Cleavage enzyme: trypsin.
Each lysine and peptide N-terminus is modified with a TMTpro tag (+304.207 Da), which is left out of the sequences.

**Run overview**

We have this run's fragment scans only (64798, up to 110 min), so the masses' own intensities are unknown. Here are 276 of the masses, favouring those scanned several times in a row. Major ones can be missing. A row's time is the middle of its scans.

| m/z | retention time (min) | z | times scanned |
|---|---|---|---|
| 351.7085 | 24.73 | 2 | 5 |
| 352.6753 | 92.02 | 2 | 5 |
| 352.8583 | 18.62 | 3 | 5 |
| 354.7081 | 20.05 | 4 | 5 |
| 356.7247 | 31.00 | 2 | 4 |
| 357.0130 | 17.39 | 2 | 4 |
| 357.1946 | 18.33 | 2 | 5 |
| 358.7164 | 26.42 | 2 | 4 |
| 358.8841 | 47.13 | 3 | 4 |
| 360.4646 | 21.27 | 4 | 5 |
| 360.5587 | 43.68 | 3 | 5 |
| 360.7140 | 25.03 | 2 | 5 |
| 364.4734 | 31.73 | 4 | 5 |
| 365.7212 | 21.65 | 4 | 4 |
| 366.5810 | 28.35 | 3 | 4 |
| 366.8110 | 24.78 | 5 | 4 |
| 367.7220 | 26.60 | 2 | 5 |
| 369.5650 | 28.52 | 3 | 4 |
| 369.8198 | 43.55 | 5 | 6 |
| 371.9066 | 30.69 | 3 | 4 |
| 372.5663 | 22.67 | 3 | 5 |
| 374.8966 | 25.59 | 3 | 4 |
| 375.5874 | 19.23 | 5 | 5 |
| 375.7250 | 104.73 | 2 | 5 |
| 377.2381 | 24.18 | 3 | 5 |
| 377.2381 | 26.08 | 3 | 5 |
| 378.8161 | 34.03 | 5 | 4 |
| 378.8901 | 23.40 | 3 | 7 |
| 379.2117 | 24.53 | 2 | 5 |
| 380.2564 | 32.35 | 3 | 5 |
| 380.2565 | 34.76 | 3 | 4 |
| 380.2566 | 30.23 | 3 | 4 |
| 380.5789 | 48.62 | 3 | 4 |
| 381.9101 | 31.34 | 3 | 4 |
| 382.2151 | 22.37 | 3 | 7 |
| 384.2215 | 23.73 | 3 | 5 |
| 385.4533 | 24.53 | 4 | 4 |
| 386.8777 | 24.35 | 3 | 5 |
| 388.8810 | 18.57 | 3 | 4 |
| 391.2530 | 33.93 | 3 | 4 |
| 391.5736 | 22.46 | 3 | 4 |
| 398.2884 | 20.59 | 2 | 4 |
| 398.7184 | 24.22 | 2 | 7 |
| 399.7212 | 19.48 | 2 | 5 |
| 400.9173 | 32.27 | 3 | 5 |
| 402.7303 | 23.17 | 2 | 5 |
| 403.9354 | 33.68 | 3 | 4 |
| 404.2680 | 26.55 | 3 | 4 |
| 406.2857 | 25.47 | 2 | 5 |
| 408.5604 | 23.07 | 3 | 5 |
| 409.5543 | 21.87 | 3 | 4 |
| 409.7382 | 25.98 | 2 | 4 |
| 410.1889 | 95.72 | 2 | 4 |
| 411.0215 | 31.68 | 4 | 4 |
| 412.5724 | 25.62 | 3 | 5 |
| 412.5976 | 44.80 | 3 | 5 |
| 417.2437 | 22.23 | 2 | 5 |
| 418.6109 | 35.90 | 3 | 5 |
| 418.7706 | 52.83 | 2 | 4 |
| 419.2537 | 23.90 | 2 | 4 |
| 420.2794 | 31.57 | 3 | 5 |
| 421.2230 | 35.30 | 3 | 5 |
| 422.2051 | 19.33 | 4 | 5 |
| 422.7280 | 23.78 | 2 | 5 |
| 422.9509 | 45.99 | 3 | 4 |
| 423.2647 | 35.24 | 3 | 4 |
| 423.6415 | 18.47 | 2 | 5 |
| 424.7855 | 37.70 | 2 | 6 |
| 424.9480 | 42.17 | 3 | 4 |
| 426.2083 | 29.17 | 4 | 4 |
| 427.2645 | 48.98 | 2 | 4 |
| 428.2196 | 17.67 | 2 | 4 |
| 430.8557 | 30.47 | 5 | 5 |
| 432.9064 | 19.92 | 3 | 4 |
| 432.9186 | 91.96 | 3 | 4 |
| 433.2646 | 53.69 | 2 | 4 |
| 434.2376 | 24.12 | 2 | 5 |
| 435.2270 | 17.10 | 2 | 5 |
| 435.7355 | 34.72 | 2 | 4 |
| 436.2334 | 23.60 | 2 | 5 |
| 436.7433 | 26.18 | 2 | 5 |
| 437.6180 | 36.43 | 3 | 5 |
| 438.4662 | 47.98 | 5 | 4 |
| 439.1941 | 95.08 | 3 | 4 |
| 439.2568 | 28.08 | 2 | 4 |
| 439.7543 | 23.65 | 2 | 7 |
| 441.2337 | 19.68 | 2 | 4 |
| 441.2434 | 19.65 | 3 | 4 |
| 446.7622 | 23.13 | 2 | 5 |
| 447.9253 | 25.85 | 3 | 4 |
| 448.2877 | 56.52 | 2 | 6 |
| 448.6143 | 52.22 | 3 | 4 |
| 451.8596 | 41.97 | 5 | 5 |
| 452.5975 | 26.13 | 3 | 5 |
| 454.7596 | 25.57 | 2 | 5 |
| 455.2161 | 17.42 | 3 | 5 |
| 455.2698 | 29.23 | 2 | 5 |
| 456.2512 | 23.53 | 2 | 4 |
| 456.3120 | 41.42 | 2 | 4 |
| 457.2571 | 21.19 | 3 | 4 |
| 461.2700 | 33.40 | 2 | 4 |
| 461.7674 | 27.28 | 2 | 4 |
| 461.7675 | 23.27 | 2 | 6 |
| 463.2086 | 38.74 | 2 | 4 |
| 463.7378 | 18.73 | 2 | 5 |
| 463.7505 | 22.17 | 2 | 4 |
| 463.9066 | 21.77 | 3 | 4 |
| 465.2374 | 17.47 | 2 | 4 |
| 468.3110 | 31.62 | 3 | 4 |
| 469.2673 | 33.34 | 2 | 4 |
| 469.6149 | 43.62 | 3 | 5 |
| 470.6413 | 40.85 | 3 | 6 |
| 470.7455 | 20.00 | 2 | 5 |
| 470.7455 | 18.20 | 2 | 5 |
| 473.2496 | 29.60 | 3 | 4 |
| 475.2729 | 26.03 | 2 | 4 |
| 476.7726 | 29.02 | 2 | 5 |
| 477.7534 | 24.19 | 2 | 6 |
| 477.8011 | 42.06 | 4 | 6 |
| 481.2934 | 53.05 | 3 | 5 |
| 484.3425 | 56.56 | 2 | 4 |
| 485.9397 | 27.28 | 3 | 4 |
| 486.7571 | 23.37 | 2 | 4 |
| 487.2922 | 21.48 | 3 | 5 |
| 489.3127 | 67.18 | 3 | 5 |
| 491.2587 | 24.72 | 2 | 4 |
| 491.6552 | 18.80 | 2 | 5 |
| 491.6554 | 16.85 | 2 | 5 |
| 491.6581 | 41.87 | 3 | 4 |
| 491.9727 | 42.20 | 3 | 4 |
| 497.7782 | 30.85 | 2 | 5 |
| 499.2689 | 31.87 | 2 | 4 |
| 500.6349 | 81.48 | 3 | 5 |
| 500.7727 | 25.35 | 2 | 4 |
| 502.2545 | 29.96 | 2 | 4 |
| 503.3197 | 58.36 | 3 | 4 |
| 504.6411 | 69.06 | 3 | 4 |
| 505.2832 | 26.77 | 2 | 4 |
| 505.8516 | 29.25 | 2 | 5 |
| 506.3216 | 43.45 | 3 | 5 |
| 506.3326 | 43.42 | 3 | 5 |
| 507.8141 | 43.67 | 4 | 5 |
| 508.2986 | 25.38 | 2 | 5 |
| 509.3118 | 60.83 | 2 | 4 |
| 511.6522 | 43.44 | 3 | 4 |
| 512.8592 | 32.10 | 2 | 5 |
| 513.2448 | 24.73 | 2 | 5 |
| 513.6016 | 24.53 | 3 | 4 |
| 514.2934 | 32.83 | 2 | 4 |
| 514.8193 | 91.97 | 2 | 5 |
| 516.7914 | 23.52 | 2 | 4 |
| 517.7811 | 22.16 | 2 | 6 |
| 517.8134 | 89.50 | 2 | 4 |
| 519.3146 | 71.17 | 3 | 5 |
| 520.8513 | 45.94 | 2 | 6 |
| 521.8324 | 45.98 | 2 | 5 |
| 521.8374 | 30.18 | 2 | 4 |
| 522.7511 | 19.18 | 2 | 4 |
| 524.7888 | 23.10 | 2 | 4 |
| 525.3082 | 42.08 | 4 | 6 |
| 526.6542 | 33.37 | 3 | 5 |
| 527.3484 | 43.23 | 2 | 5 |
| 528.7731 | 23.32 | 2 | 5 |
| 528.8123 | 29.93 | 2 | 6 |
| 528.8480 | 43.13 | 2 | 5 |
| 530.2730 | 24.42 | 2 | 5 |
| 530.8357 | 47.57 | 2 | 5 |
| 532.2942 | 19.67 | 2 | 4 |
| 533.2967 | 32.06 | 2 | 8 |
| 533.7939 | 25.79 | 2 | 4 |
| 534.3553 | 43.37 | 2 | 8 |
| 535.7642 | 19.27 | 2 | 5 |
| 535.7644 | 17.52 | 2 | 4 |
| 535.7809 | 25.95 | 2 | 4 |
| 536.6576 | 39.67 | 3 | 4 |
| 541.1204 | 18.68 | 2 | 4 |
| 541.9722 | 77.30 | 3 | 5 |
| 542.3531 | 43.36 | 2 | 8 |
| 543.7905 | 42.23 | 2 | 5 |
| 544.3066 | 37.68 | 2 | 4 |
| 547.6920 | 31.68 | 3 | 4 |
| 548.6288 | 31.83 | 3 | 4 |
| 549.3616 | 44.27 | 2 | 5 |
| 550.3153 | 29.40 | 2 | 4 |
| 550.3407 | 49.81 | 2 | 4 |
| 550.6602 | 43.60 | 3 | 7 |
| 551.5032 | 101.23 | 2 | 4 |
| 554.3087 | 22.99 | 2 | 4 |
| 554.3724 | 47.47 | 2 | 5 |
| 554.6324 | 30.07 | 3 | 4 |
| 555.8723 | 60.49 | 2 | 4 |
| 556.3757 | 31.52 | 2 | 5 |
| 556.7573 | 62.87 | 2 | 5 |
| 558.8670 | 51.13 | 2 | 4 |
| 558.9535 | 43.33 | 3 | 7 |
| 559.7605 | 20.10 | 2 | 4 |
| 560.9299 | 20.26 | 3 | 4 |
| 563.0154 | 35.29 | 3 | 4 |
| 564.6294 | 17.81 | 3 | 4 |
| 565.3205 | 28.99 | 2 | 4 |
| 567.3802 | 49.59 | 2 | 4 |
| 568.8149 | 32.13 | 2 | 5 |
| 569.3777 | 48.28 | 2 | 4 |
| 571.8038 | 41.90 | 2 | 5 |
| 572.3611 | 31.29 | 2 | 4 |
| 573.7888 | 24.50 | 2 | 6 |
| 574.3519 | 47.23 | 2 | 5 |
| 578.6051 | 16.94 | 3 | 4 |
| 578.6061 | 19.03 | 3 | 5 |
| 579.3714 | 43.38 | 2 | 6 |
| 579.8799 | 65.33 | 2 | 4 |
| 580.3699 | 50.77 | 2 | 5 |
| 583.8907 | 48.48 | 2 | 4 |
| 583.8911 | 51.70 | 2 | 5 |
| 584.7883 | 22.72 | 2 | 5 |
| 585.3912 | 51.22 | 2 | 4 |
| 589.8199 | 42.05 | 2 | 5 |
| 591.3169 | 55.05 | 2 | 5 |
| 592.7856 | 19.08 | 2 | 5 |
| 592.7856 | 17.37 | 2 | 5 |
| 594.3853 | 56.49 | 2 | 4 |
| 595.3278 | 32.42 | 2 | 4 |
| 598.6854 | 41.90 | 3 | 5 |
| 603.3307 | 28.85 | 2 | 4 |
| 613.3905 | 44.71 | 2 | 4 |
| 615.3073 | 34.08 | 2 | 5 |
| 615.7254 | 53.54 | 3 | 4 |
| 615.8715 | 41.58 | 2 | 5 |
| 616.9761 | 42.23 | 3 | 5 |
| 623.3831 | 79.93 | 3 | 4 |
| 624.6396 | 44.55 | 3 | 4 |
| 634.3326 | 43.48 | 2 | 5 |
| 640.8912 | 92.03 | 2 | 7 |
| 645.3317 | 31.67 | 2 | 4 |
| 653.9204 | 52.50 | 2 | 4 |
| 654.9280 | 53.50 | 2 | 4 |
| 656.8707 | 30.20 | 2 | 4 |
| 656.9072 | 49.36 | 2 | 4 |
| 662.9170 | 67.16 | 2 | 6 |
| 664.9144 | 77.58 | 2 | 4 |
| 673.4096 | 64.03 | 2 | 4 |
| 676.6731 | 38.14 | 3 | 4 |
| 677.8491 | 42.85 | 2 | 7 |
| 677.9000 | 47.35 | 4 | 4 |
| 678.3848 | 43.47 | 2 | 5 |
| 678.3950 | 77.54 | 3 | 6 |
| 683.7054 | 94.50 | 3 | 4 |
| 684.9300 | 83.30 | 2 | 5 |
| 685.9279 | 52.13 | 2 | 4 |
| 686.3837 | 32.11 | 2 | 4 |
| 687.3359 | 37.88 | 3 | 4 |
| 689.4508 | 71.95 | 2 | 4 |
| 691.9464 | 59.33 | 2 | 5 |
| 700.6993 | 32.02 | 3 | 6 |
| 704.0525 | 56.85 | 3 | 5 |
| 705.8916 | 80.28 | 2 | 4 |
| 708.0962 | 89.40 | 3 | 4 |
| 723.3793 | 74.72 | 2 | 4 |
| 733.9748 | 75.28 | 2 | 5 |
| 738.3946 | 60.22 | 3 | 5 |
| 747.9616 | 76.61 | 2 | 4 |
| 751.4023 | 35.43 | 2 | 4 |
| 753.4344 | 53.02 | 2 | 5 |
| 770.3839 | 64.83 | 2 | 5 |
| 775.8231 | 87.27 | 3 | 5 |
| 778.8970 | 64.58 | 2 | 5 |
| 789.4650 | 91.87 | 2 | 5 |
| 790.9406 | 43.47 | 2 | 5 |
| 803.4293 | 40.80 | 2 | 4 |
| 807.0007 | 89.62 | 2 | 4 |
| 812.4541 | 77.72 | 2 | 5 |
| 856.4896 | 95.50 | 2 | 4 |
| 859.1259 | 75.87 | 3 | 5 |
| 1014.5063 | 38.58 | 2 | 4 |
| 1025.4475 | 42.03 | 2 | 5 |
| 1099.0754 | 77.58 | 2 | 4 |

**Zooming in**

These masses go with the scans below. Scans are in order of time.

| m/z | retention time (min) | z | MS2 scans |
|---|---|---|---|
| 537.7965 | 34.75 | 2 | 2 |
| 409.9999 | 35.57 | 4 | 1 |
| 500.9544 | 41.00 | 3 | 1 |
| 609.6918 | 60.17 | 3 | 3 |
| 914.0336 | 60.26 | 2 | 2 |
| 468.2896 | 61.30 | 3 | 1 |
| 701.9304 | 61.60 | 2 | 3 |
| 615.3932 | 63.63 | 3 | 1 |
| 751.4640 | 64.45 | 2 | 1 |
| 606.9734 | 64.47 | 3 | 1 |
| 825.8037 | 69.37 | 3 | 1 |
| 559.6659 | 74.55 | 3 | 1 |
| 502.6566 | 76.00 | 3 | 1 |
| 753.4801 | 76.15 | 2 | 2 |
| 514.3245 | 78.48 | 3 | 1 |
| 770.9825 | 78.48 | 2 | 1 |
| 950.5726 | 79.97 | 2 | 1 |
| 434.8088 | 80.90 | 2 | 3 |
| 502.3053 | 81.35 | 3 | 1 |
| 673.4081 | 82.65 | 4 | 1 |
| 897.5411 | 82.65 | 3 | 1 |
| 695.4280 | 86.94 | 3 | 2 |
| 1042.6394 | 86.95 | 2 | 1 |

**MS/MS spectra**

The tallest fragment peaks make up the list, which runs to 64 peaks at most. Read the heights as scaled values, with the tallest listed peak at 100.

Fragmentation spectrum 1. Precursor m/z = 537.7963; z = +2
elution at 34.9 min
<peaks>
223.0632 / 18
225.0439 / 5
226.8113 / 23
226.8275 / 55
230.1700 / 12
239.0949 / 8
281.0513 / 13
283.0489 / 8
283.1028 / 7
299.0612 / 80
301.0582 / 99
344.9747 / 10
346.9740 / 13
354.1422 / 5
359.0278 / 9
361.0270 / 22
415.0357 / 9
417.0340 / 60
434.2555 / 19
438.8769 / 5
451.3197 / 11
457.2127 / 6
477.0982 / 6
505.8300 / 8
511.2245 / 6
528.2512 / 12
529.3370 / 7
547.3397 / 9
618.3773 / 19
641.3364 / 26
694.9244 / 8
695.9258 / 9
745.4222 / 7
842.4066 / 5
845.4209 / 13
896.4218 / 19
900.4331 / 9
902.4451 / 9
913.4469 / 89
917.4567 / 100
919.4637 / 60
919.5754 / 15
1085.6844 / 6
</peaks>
Annotated peaks: none
Peptide call: none found

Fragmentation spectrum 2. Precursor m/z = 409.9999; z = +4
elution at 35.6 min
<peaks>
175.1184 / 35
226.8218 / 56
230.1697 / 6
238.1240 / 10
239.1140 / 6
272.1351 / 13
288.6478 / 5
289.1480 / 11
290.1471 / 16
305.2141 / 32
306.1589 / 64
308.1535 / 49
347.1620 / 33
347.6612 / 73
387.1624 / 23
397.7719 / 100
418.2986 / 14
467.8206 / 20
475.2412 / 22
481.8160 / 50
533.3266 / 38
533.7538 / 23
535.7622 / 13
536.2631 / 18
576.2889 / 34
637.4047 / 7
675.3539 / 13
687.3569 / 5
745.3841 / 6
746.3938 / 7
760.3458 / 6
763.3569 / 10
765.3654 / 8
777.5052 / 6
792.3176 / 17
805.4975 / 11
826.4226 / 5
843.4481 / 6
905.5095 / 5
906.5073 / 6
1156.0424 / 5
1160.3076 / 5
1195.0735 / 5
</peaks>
Annotated peaks: 175.1184 is y1, 475.2412 is y3, 238.1240 is y3²⁺, 576.2889 is y4, 288.6478 is y4²⁺, 675.3539 is y5, 746.3938 is y6, 843.4481 is y7, 397.7719 is b2²⁺, 481.8160 is b4²⁺, 826.4226 is y7-NH3, 777.5052 is b2-NH3, 305.2141 is intact tag
Peptide call: GKPAVTHYR (firm)

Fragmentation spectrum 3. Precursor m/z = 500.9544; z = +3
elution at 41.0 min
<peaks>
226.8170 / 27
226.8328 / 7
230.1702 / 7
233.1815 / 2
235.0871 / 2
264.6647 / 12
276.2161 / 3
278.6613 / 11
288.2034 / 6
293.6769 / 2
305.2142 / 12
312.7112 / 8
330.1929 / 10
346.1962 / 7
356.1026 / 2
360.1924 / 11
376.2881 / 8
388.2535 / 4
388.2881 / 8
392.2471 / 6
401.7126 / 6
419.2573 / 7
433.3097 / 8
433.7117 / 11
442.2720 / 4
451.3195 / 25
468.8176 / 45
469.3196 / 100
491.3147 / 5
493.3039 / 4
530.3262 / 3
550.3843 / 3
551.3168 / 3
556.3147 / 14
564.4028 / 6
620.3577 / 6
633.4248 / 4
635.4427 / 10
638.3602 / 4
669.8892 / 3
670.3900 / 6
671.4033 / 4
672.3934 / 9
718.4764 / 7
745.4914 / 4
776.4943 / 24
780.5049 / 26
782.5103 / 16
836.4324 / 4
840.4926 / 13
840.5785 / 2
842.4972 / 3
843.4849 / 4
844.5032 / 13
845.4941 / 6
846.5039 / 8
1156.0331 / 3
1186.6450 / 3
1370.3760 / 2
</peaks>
Annotated peaks: 451.3195 is y1, 564.4028 is y2, 635.4427 is y3, 419.2573 is b2, 556.3147 is b3, 278.6613 is b3²⁺, 360.1924 is b4²⁺, 433.7117 is b5²⁺, 433.3097 is y1-H2O, 718.4764 is y4-CH4SO, 305.2142 is intact tag
Peptide call: GGHYM[+15.9949]ALK (firm)

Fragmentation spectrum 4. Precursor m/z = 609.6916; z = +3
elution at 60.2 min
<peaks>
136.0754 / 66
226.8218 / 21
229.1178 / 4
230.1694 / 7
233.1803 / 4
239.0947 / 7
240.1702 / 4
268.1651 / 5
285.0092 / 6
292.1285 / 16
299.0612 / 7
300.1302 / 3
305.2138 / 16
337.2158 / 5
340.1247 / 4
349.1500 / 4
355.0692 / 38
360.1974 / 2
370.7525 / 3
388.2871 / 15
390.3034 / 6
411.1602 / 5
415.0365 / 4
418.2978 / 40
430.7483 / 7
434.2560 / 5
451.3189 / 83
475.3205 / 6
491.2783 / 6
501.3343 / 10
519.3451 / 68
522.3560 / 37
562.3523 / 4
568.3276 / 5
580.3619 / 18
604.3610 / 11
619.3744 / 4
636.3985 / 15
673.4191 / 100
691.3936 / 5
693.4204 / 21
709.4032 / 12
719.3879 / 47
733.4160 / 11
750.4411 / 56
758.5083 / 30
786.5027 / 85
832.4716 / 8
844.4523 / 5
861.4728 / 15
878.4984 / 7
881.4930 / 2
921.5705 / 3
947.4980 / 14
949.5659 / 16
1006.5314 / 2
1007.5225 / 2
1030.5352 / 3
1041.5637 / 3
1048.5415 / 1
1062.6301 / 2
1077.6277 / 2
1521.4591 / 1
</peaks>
Annotated peaks: 451.3189 is y1, 522.3560 is y2, 636.3985 is y3, 693.4204 is y4, 750.4411 is y5, 878.4984 is y6, 1041.5637 is y7, 418.2978 is b1, 519.3451 is b2, 673.4191 is b4, 786.5027 is b5, 949.5659 is b6, 1077.6277 is b7, 619.3744 is y3-NH3, 733.4160 is y5-NH3, 861.4728 is y6-NH3, 501.3343 is b2-H2O, 390.3034 is a1, 758.5083 is a5, 921.5705 is a6, 268.1651 is int PGI, 292.1285 is int YQ, 300.1302 is int GGNA, 349.1500 is int YQG, 136.0754 is immonium Y, 305.2138 is intact tag
Peptide call: LTPGIYQGGNAK (firm)
Probable co-eluting peptide: EGLDLDTAEEK/3 at m/z 610.00, with 491.2783 is b2, 580.3619 is y2, 604.3610 is b3, 709.4032 is y3, 719.3879 is b4, 832.4716 is b5, 881.4930 is y5, 947.4980 is b6, 1048.5415 is b7

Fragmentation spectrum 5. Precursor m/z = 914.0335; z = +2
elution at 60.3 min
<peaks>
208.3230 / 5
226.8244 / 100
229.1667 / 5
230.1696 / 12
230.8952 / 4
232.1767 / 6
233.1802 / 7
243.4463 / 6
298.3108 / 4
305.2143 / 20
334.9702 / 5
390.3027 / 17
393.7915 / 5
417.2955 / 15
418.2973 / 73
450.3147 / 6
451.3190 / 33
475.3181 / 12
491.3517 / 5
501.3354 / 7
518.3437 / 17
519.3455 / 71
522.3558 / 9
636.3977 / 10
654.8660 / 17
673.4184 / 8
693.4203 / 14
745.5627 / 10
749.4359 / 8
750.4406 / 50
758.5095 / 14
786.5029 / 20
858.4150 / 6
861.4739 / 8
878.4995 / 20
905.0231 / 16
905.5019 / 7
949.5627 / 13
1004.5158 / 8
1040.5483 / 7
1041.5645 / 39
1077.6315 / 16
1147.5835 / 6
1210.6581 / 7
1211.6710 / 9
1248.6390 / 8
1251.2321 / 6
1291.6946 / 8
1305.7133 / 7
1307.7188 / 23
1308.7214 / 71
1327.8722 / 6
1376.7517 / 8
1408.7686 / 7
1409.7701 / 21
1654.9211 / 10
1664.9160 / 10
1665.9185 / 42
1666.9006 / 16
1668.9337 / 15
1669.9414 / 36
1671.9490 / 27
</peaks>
Same neutral mass as scan 4, at another charge and at about the same time. The peaks in common include that scan's b7, y1, y2, y3, y4, y5, y6 and y7.
Annotated peaks: 451.3190 is y1, 522.3558 is y2, 636.3977 is y3, 693.4203 is y4, 750.4406 is y5, 878.4995 is y6, 1041.5645 is y7, 1211.6710 is y9, 1308.7214 is y10, 654.8660 is y10²⁺, 1409.7701 is y11, 418.2973 is b1, 519.3455 is b2, 673.4184 is b4, 786.5029 is b5, 949.5627 is b6, 1077.6315 is b7, 1305.7133 is b10, 1376.7517 is b11, 861.4739 is y6-NH3, 1291.6946 is y10-NH3, 501.3354 is b2-H2O, 390.3027 is a1, 491.3517 is a2, 758.5095 is a5, 905.0231 is precursor-H2O²⁺, 305.2143 is intact tag
Peptide call: LTPGIYQGGNAK (firm)

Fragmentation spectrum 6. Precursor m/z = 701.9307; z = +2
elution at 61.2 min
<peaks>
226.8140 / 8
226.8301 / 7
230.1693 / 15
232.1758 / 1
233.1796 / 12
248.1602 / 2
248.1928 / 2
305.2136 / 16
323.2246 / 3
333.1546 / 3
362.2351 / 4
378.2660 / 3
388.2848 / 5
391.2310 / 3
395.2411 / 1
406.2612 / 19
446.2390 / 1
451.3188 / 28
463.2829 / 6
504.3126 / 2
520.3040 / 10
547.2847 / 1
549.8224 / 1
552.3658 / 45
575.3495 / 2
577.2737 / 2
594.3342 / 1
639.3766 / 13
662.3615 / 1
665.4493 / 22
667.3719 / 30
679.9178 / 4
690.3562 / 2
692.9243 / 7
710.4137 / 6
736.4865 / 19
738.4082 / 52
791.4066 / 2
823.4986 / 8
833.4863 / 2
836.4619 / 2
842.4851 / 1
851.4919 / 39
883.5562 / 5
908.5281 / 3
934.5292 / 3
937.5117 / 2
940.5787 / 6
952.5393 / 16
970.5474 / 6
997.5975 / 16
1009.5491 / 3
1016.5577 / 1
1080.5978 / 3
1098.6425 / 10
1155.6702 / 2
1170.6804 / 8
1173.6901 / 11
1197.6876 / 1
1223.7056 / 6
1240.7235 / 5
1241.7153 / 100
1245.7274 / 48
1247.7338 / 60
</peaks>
Annotated peaks: 451.3188 is y1, 552.3658 is y2, 665.4493 is y3, 736.4865 is y4, 883.5562 is y5, 940.5787 is y6, 997.5975 is y7, 406.2612 is b1, 463.2829 is b2, 520.3040 is b3, 667.3719 is b4, 738.4082 is b5, 851.4919 is b6, 952.5393 is b7, 833.4863 is b6-H2O, 934.5292 is b7-H2O, 378.2660 is a1, 639.3766 is a4, 710.4137 is a5, 823.4986 is a6, 692.9243 is precursor-H2O²⁺, 333.1546 is int GGFA, 305.2136 is intact tag
Peptide call: TGGFAITK (firm)

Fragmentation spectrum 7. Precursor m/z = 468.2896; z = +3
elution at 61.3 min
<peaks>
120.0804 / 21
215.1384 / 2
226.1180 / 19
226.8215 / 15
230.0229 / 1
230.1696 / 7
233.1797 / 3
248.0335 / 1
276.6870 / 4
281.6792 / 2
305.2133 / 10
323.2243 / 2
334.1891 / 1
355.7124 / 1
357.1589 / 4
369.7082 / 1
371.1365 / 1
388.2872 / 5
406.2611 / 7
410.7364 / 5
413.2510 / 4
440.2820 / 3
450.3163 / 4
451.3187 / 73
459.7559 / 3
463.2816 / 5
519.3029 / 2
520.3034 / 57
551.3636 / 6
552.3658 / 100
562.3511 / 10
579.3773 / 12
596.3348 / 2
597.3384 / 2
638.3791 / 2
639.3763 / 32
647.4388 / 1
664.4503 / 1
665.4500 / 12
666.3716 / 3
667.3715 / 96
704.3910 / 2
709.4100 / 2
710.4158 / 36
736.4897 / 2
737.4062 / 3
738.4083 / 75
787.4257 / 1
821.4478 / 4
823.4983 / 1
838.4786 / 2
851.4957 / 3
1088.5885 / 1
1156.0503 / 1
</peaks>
Same neutral mass as scan 6, at another charge and at about the same time. Shared peaks include scan 6's b3, b4, b5, b6, y1, y2, y3 and y4.
Annotated peaks: 451.3187 is y1, 552.3658 is y2, 276.6870 is y2²⁺, 665.4500 is y3, 736.4897 is y4, 406.2611 is b1, 463.2816 is b2, 520.3034 is b3, 667.3715 is b4, 738.4083 is b5, 851.4957 is b6, 647.4388 is y3-H2O, 639.3763 is a4, 710.4158 is a5, 823.4983 is a6, 215.1384 is int IT, 120.0804 is immonium F, 305.2133 is intact tag
Peptide call: TGGFAITK (firm)

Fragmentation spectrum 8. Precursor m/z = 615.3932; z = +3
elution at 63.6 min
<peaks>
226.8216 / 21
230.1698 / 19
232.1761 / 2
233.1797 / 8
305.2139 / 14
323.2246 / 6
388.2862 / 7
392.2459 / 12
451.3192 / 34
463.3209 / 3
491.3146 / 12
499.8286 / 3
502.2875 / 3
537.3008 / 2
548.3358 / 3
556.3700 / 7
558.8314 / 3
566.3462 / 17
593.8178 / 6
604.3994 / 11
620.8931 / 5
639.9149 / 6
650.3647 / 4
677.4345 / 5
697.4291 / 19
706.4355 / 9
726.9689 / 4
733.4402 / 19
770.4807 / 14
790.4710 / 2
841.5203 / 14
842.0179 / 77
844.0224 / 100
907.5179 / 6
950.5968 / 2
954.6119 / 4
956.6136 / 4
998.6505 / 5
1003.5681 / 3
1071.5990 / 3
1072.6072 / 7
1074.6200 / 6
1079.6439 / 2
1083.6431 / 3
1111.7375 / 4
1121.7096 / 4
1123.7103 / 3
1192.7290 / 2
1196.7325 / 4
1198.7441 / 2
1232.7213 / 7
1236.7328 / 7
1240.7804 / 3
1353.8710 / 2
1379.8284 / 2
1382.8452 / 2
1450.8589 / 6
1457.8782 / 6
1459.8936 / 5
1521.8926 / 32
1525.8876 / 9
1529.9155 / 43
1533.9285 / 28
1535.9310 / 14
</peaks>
Annotated peaks: 451.3192 is y1, 566.3462 is y2, 998.6505 is y3, 499.8286 is y3²⁺, 1111.7375 is y4, 556.3700 is y4²⁺, 1240.7804 is y5, 620.8931 is y5²⁺, 1353.8710 is y6, 677.4345 is y6²⁺, 726.9689 is y7²⁺, 392.2459 is b1, 491.3146 is b2, 604.3994 is b3, 733.4402 is b4, 639.9149 is b6²⁺, 697.4291 is b7²⁺, 548.3358 is y2-H2O, 463.3209 is a2, 305.2139 is intact tag
Peptide call: SVLELKDK (firm)

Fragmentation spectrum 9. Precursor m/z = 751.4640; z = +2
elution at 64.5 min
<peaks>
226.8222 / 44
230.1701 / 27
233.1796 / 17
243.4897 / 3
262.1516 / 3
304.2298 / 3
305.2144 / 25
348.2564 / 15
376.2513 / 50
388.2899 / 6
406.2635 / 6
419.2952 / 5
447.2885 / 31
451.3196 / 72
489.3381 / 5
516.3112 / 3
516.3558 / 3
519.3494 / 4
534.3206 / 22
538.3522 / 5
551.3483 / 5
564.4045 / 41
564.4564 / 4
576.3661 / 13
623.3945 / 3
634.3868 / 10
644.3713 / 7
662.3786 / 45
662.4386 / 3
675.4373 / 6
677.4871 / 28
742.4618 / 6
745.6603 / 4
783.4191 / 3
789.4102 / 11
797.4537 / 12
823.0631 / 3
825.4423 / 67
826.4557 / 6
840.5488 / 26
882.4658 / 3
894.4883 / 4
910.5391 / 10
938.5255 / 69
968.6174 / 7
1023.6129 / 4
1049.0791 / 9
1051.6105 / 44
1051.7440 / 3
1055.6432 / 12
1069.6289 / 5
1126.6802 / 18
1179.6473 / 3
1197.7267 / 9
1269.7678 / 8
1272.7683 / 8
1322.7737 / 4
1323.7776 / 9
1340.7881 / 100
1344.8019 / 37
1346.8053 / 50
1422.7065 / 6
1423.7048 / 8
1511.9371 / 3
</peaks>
Annotated peaks: 451.3196 is y1, 564.4045 is y2, 677.4871 is y3, 840.5488 is y4, 968.6174 is y5, 1055.6432 is y6, 1126.6802 is y7, 376.2513 is b1, 447.2885 is b2, 534.3206 is b3, 662.3786 is b4, 825.4423 is b5, 938.5255 is b6, 1051.6105 is b7, 516.3112 is b3-H2O, 644.3713 is b4-H2O, 348.2564 is a1, 419.2952 is a2, 634.3868 is a4, 1023.6129 is a7, 742.4618 is precursor-H2O²⁺, 305.2144 is intact tag
Peptide call: AASQYLLK (firm)

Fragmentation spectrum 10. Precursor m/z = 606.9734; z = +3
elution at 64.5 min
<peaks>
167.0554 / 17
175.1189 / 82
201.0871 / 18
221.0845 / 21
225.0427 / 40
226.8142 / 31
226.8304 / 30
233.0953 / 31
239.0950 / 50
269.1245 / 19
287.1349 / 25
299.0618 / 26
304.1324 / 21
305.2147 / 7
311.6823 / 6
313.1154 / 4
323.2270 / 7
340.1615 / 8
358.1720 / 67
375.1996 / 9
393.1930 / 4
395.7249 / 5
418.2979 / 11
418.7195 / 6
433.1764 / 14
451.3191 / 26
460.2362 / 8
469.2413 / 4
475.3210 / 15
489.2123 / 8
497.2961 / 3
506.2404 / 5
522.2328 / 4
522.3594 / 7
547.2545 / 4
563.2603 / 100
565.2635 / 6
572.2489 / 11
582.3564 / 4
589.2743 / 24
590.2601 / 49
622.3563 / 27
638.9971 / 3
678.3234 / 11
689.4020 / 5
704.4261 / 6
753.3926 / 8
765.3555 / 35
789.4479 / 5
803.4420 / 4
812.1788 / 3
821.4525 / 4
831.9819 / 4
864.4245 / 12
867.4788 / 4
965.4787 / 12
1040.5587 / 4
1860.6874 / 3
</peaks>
Annotated peaks: 175.1189 is y1, 393.1930 is y3, 522.2328 is y4, 678.3234 is y6, 765.3555 is y7, 864.4245 is y8, 965.4787 is y9, 418.2979 is b1, 475.3210 is b2, 622.3563 is b3, 753.3926 is b4, 689.4020 is b4-CH4SO, 305.2147 is intact tag
Peptide call: LGM[+15.9949]MTTVSGVEMSR (firm)

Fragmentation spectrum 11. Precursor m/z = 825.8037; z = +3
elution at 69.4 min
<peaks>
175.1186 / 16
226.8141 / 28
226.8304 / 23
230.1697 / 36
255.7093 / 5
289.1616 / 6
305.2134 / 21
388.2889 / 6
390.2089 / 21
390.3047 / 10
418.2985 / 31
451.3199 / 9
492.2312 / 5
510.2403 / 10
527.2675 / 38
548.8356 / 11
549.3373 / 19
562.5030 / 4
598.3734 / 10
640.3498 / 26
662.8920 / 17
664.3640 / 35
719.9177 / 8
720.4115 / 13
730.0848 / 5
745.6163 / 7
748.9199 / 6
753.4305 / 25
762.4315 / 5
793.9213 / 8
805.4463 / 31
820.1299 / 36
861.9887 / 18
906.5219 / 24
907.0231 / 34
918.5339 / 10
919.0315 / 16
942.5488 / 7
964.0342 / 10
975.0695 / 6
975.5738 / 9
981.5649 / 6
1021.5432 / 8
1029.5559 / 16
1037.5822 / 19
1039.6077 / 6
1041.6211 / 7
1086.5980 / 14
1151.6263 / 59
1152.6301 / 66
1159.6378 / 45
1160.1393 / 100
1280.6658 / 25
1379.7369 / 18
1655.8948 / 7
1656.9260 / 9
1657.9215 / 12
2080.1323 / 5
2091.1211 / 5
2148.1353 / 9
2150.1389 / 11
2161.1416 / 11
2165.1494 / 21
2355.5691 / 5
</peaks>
Annotated peaks: 175.1186 is y1, 289.1616 is y2, 390.2089 is y3, 527.2675 is y4, 640.3498 is y5, 753.4305 is y6, 1037.5822 is y9, 1151.6263 is y10, 1280.6658 is y11, 1379.7369 is y12, 906.5219 is y13²⁺, 964.0342 is y14²⁺, 1029.5559 is y15²⁺, 418.2985 is b1, 549.3373 is b2, 664.3640 is b3, 548.8356 is b4²⁺, 598.3734 is b5²⁺, 662.8920 is b6²⁺, 719.9177 is b7²⁺, 805.4463 is b9²⁺, 861.9887 is b10²⁺, 918.5339 is b11²⁺, 975.0695 is b12²⁺, 510.2403 is y4-NH3, 390.3047 is a1, 820.1299 is precursor-NH3³⁺, 305.2134 is intact tag, 907.0231 is y13²⁺ isotope, 919.0315 is b11²⁺ isotope, 975.5738 is b12²⁺ isotope, 1152.6301 is y10 isotope
Peptide call: LMDKVENGNIILHTNR (firm)

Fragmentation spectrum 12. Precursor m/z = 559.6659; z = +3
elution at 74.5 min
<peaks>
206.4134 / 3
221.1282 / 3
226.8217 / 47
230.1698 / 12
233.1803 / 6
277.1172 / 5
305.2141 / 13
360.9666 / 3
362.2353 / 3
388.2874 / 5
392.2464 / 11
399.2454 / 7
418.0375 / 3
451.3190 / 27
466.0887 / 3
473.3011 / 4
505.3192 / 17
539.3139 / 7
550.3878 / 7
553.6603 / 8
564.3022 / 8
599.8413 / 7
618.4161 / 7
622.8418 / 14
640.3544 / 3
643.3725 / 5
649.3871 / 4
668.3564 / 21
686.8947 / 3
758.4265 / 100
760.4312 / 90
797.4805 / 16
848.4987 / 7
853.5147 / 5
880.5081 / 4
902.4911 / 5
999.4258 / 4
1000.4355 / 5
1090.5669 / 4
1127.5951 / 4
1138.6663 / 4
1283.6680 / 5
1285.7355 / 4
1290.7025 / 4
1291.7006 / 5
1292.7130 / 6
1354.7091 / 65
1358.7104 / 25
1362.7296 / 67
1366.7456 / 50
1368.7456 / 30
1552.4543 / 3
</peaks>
Annotated peaks: none
Peptide call: none found

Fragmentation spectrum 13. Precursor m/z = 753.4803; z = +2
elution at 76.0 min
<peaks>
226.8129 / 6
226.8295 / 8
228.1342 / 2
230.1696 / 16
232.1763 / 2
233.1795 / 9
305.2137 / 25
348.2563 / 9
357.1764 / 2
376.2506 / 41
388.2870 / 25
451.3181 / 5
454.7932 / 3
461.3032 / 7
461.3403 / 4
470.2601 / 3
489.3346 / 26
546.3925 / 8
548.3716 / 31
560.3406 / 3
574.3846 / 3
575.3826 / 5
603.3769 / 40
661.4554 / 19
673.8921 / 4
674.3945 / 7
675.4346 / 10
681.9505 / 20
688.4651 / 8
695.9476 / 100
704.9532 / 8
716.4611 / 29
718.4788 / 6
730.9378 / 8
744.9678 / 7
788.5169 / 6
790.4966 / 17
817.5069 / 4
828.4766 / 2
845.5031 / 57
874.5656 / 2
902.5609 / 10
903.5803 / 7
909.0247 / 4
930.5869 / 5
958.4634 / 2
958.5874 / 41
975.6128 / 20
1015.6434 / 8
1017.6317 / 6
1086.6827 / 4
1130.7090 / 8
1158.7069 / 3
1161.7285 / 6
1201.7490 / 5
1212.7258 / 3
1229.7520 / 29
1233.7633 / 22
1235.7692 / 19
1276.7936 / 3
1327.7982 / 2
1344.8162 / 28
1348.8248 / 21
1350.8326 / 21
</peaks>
Annotated peaks: 548.3716 is y2, 661.4554 is y3, 790.4966 is y4, 903.5803 is y5, 1017.6317 is y6, 1130.7090 is y7, 376.2506 is b1, 489.3346 is b2, 603.3769 is b3, 716.4611 is b4, 845.5031 is b5, 958.5874 is b6, 695.9476 is b7²⁺, 828.4766 is b5-NH3, 348.2563 is a1, 461.3403 is a2, 575.3826 is a3, 688.4651 is a4, 817.5069 is a5, 930.5869 is a6, 744.9678 is precursor-NH3²⁺, 228.1342 is int LN, 357.1764 is int NIE, 470.2601 is int LNIE, 546.3925 is int LK, 675.4346 is int ELK, 788.5169 is int IELK, 305.2137 is intact tag
Peptide call: ALNIELKP (firm)

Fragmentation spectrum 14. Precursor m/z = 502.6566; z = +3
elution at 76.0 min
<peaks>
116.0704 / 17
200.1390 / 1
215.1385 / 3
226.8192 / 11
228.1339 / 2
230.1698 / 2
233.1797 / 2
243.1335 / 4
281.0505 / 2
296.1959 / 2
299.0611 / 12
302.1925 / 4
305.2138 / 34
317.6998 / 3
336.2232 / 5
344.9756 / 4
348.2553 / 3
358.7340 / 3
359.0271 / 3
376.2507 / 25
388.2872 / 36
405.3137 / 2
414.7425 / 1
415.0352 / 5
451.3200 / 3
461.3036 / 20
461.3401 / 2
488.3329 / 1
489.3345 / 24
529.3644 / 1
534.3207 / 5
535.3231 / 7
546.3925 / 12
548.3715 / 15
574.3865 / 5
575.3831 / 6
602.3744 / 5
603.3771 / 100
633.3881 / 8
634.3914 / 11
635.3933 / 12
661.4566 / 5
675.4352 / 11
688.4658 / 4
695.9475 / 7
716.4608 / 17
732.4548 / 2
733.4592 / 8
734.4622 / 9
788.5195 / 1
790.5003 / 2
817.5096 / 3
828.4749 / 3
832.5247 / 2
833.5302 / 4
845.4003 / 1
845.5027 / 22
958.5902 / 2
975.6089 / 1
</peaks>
Same neutral mass as scan 13, in a different charge state and at about the same time. Recurring here: that scan's b3, b4, b5, b6, b7²⁺, y2, y3 and y4.
Annotated peaks: 116.0704 is y1, 548.3715 is y2, 661.4566 is y3, 790.5003 is y4, 376.2507 is b1, 489.3345 is b2, 603.3771 is b3, 716.4608 is b4, 845.5027 is b5, 958.5902 is b6, 695.9475 is b7²⁺, 828.4749 is b5-NH3, 348.2553 is a1, 461.3401 is a2, 575.3831 is a3, 688.4658 is a4, 817.5096 is a5, 200.1390 is int LN-CO, 215.1385 is int IE-CO, 228.1339 is int LN, 243.1335 is int IE, 546.3925 is int LK, 675.4352 is int ELK, 788.5195 is int IELK, 305.2138 is intact tag
Peptide call: ALNIELKP (firm)

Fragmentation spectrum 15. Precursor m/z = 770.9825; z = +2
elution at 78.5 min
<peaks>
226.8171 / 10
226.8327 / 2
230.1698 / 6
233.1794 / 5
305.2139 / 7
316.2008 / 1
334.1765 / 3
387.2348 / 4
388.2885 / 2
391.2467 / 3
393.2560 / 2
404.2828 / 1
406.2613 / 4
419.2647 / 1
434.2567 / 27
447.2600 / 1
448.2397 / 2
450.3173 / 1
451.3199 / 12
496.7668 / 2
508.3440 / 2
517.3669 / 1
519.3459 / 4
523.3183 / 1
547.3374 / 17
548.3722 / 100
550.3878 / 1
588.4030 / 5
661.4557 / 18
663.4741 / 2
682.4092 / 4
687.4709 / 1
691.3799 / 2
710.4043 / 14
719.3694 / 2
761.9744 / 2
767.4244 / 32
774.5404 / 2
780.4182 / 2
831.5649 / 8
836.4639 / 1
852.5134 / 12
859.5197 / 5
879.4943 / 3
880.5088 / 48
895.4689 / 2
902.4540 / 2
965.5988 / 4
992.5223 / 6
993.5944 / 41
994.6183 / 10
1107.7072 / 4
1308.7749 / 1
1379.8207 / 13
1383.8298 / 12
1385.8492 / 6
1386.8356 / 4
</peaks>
Annotated peaks: 451.3199 is y1, 548.3722 is y2, 661.4557 is y3, 774.5404 is y4, 831.5649 is y5, 994.6183 is y6, 1107.7072 is y7, 434.2567 is b1, 547.3374 is b2, 710.4043 is b3, 767.4244 is b4, 880.5088 is b5, 993.5944 is b6, 406.2613 is a1, 519.3459 is a2, 682.4092 is a3, 852.5134 is a5, 965.5988 is a6, 761.9744 is precursor-H2O²⁺, 334.1765 is int LYG, 447.2600 is int LYGI, 305.2139 is intact tag
Peptide call: ELYGIIPK (firm)
Probable co-eluting peptide: VIAVGDFAQLPPVTHTGQR/3 at m/z 770.77, with 517.3669 is b2, 588.4030 is b3, 687.4709 is b4, 859.5197 is b6, 895.4689 is y8, 992.5223 is y9

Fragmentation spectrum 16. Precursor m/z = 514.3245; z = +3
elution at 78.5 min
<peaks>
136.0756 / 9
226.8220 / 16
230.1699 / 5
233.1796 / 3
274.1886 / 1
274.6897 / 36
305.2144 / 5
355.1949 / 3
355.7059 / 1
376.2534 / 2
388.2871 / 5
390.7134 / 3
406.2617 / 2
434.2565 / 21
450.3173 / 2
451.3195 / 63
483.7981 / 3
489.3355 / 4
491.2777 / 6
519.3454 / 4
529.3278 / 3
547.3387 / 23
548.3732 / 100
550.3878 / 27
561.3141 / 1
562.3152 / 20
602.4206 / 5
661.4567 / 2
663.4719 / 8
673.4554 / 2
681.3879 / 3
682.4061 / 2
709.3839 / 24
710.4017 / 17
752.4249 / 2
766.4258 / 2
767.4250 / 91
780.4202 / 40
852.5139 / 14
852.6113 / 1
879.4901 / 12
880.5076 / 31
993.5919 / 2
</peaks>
The same neutral mass as scan 15, at another charge and at about the same time. Shared peaks include that scan's b2, b3, b4, b5, b6, y1, y2 and y3.
Annotated peaks: 451.3195 is y1, 548.3732 is y2, 274.6897 is y2²⁺, 661.4567 is y3, 434.2565 is b1, 547.3387 is b2, 710.4017 is b3, 767.4250 is b4, 880.5076 is b5, 993.5919 is b6, 529.3278 is b2-H2O, 406.2617 is a1, 519.3454 is a2, 682.4061 is a3, 852.5139 is a5, 136.0756 is immonium Y, 305.2144 is intact tag
Peptide call: ELYGIIPK (firm)
Probable co-eluting peptide: ADAFAVIVK/3 at m/z 514.66, with 491.2777 is b2, 550.3878 is y2, 562.3152 is b3, 663.4719 is y3, 709.3839 is b4, 780.4202 is b5, 879.4901 is b6

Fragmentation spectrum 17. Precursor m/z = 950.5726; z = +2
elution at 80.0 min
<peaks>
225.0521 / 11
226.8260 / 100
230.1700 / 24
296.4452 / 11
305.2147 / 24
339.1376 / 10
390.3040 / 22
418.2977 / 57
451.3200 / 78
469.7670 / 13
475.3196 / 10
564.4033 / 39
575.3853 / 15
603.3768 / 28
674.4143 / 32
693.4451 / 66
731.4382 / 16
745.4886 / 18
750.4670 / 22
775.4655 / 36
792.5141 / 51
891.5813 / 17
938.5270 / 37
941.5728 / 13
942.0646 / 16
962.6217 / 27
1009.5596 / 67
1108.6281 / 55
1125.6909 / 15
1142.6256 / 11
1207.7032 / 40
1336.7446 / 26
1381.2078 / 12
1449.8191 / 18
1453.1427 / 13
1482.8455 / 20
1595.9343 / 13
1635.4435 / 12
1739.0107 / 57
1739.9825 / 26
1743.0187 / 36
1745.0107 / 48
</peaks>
Annotated peaks: 451.3200 is y1, 564.4033 is y2, 693.4451 is y3, 792.5141 is y4, 891.5813 is y5, 962.6217 is y6, 1125.6909 is y7, 1482.8455 is y11, 418.2977 is b1, 475.3196 is b2, 603.3768 is b3, 674.4143 is b4, 775.4655 is b5, 938.5270 is b6, 1009.5596 is b7, 1108.6281 is b8, 1207.7032 is b9, 1336.7446 is b10, 1449.8191 is b11, 390.3040 is a1, 575.3853 is a3, 941.5728 is precursor-H2O²⁺, 942.0646 is precursor-NH3²⁺, 305.2147 is intact tag
Peptide call: LGQATYAVVELK (firm)

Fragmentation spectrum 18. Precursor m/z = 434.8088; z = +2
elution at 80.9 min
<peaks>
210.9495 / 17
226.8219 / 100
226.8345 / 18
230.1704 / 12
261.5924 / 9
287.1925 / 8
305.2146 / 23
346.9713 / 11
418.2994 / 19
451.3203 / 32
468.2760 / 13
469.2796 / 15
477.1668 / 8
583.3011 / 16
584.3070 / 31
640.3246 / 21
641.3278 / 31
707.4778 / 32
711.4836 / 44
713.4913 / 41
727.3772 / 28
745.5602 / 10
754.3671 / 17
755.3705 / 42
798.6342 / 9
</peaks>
Annotated peaks: none
Peptide call: unassigned

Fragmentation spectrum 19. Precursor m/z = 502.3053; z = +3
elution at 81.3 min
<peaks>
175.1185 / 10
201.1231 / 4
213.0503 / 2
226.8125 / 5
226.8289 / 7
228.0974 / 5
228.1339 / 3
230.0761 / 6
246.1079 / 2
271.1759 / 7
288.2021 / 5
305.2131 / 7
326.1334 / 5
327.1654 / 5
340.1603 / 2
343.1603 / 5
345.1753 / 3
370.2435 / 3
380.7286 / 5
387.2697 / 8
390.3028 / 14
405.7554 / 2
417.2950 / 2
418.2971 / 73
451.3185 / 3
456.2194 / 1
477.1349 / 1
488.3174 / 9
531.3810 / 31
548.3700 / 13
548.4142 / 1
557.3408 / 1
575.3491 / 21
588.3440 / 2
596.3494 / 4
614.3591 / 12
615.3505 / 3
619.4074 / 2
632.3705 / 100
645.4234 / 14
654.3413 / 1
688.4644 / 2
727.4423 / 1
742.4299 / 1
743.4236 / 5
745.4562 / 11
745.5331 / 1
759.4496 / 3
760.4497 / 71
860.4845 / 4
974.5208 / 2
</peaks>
Annotated peaks: 175.1185 is y1, 288.2021 is y2, 387.2697 is y3, 488.3174 is y4, 575.3491 is y5, 632.3705 is y6, 745.4562 is y7, 860.4845 is y8, 974.5208 is y9, 418.2971 is b1, 531.3810 is b2, 645.4234 is b3, 760.4497 is b4, 271.1759 is y2-NH3, 370.2435 is y3-NH3, 557.3408 is y5-H2O, 614.3591 is y6-H2O, 727.4423 is y7-H2O, 743.4236 is b4-NH3, 390.3028 is a1, 201.1231 is int TV, 228.0974 is int GST-H2O, 228.1339 is int IN, 230.0761 is int ND, 246.1079 is int GST, 343.1603 is int IND, 345.1753 is int GSTV, 305.2131 is intact tag
Peptide call: IINDLGSTVLR (firm)

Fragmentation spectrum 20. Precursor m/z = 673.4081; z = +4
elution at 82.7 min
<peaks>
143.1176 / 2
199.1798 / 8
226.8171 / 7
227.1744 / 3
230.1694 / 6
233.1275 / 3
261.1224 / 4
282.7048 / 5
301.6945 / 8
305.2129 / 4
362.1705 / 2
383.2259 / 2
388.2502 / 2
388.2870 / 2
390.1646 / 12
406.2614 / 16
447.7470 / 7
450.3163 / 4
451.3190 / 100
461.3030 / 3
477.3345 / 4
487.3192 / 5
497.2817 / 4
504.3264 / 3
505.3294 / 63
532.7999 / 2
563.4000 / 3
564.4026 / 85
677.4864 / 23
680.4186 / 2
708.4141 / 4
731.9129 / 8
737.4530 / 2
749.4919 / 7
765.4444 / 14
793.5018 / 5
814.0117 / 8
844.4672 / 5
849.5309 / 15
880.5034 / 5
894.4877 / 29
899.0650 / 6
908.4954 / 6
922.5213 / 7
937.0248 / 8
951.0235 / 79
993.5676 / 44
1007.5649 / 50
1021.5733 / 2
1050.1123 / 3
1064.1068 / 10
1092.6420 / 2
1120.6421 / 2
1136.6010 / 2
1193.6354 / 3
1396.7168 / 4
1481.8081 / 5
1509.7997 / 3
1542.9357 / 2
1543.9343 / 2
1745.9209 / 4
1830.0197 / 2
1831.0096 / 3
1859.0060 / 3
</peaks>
Annotated peaks: 451.3190 is y1, 564.4026 is y2, 282.7048 is y2²⁺, 677.4864 is y3, 749.4919 is y11²⁺, 814.0117 is y12²⁺, 849.5309 is y13²⁺, 899.0650 is y14²⁺, 406.2614 is b1, 505.3294 is b2, 765.4444 is b4, 894.4877 is b5, 1193.6354 is b8, 731.9129 is b10²⁺, 844.4672 is b12²⁺, 922.5213 is b14²⁺, 951.0235 is b15²⁺, 1007.5649 is b16²⁺, 1064.1068 is b17²⁺, 1120.6421 is b18²⁺, 487.3192 is b2-H2O, 477.3345 is a2, 737.4530 is a4, 199.1798 is int II-CO, 227.1744 is int II, 233.1275 is int PY-CO, 261.1224 is int PY, 390.1646 is int PYE, 305.2129 is intact tag
Peptide call: TVPYEVAEIRPQVGGIIIK (firm)

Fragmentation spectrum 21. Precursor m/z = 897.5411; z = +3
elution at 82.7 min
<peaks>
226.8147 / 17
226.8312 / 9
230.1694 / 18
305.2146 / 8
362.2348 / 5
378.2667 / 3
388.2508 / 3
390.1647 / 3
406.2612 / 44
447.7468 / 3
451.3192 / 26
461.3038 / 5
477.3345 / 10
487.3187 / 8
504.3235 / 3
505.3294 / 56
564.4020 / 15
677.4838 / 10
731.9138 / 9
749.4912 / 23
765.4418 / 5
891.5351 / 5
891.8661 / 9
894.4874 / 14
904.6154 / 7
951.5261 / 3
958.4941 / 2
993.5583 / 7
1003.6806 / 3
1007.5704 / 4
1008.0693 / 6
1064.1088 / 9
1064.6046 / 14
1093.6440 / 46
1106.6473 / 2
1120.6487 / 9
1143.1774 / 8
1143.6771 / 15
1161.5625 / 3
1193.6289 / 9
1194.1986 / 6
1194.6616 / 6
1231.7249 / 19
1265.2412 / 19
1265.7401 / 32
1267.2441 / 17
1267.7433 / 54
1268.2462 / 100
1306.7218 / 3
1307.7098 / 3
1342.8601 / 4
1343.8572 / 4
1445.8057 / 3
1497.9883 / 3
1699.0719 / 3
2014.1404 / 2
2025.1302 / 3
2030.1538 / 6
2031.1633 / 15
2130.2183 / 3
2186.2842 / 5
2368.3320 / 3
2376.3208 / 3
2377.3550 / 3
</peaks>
The same neutral mass as scan 20, in a different charge state and at about the same time. Shared peaks include that scan's b10²⁺, b16²⁺, b17²⁺, b18²⁺, y1, y2, y3 and y11²⁺.
Annotated peaks: 451.3192 is y1, 564.4020 is y2, 677.4838 is y3, 904.6154 is y6, 1003.6806 is y7, 1497.9883 is y11, 749.4912 is y11²⁺, 2186.2842 is y17, 1093.6440 is y17²⁺, 1143.1774 is y18²⁺, 406.2612 is b1, 505.3294 is b2, 765.4418 is b4, 894.4874 is b5, 993.5583 is b6, 1193.6289 is b8, 1306.7218 is b9, 731.9138 is b10²⁺, 2014.1404 is b16, 1007.5704 is b16²⁺, 1064.1088 is b17²⁺, 1120.6487 is b18²⁺, 487.3187 is b2-H2O, 1445.8057 is b10-NH3, 378.2667 is a1, 477.3345 is a2, 891.5351 is precursor-H2O³⁺, 891.8661 is precursor-NH3³⁺, 390.1647 is int PYE, 305.2146 is intact tag, 1008.0693 is b16²⁺ isotope, 1064.6046 is b17²⁺ isotope, 1143.6771 is y18²⁺ isotope
Peptide call: TVPYEVAEIRPQVGGIIIK (firm)

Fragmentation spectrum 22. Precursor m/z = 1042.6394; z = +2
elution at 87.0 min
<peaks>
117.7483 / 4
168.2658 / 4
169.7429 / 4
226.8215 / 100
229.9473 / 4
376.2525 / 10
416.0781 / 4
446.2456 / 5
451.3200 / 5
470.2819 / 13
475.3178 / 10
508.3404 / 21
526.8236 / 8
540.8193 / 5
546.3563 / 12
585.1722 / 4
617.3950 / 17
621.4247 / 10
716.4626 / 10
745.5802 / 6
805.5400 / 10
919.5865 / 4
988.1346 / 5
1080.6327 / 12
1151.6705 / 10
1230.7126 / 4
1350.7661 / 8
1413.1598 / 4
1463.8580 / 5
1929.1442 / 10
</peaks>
Annotated peaks: 451.3200 is y1, 508.3404 is y2, 621.4247 is y3, 805.5400 is y5, 376.2525 is b1, 475.3178 is b2, 546.3563 is b3, 617.3950 is b4, 716.4626 is b5, 1080.6327 is b9, 1151.6705 is b10, 1350.7661 is b12, 1463.8580 is b13
Peptide call: AVAAVN[-17.0265]GPIAQALIGK (speculative); alternatively AVAAVN[-17.0265]GPIAQAILGK (speculative)
Mass alone cannot separate the I and L versions.

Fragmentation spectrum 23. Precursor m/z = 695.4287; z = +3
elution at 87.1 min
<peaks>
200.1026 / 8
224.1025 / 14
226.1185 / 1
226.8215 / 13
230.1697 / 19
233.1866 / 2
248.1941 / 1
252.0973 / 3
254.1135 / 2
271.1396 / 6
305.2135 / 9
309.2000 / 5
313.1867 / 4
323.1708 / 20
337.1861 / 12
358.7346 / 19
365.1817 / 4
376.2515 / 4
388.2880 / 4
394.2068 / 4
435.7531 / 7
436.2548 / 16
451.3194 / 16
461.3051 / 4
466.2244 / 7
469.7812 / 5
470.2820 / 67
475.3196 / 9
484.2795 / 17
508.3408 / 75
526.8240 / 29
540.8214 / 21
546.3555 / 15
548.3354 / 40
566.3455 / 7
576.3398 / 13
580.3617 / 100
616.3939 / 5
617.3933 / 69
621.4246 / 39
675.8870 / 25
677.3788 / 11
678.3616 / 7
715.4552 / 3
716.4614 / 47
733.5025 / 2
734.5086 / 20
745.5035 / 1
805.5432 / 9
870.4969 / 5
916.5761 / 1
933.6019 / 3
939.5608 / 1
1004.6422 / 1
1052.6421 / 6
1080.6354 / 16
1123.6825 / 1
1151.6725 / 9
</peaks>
Annotated peaks: 451.3194 is y1, 508.3408 is y2, 621.4246 is y3, 734.5086 is y4, 805.5432 is y5, 933.6019 is y6, 1004.6422 is y7, 376.2515 is b1, 475.3196 is b2, 546.3555 is b3, 617.3933 is b4, 716.4614 is b5, 870.4969 is b7, 1080.6354 is b9, 1151.6725 is b10, 916.5761 is y6-NH3, 1052.6421 is a9, 1123.6825 is a10, 252.0973 is int N[-17.0265]GP, 254.1135 is int VN[-17.0265]G, 271.1396 is int AQA, 313.1867 is int IAQ, 365.1817 is int N[-17.0265]GPI, 305.2135 is intact tag
Peptide call: AVAAVN[-17.0265]GPIAQALIGK (speculative); alternatively AVAAVN[-17.0265]GPIAQAILGK (speculative)
Mass alone cannot separate the I and L versions.

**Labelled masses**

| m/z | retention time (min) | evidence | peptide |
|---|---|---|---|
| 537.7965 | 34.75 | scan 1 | unassigned |
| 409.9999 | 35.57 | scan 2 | GKPAVTHYR |
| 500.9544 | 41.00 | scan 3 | GGHYM[+15.9949]ALK |
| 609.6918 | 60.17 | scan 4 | LTPGIYQGGNAK |
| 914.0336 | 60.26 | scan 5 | LTPGIYQGGNAK |
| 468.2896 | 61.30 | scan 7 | TGGFAITK |
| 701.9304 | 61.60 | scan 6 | TGGFAITK |
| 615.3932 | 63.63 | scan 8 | SVLELKDK |
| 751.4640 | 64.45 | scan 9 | AASQYLLK |
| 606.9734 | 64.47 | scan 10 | LGM[+15.9949]MTTVSGVEMSR |
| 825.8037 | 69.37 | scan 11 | LMDKVENGNIILHTNR |
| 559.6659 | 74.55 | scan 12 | unassigned |
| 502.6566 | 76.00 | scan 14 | ALNIELKP |
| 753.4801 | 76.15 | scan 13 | ALNIELKP |
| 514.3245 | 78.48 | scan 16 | ELYGIIPK |
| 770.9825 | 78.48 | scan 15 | ELYGIIPK |
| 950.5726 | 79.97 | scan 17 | LGQATYAVVELK |
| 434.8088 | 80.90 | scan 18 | unassigned |
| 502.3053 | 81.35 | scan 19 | IINDLGSTVLR |
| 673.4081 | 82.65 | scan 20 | TVPYEVAEIRPQVGGIIIK |
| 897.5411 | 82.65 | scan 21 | TVPYEVAEIRPQVGGIIIK |
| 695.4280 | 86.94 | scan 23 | AVAAVN[-17.0265]GPIAQALIGK (only a guess) |
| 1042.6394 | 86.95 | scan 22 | AVAAVN[-17.0265]GPIAQALIGK (only a guess) |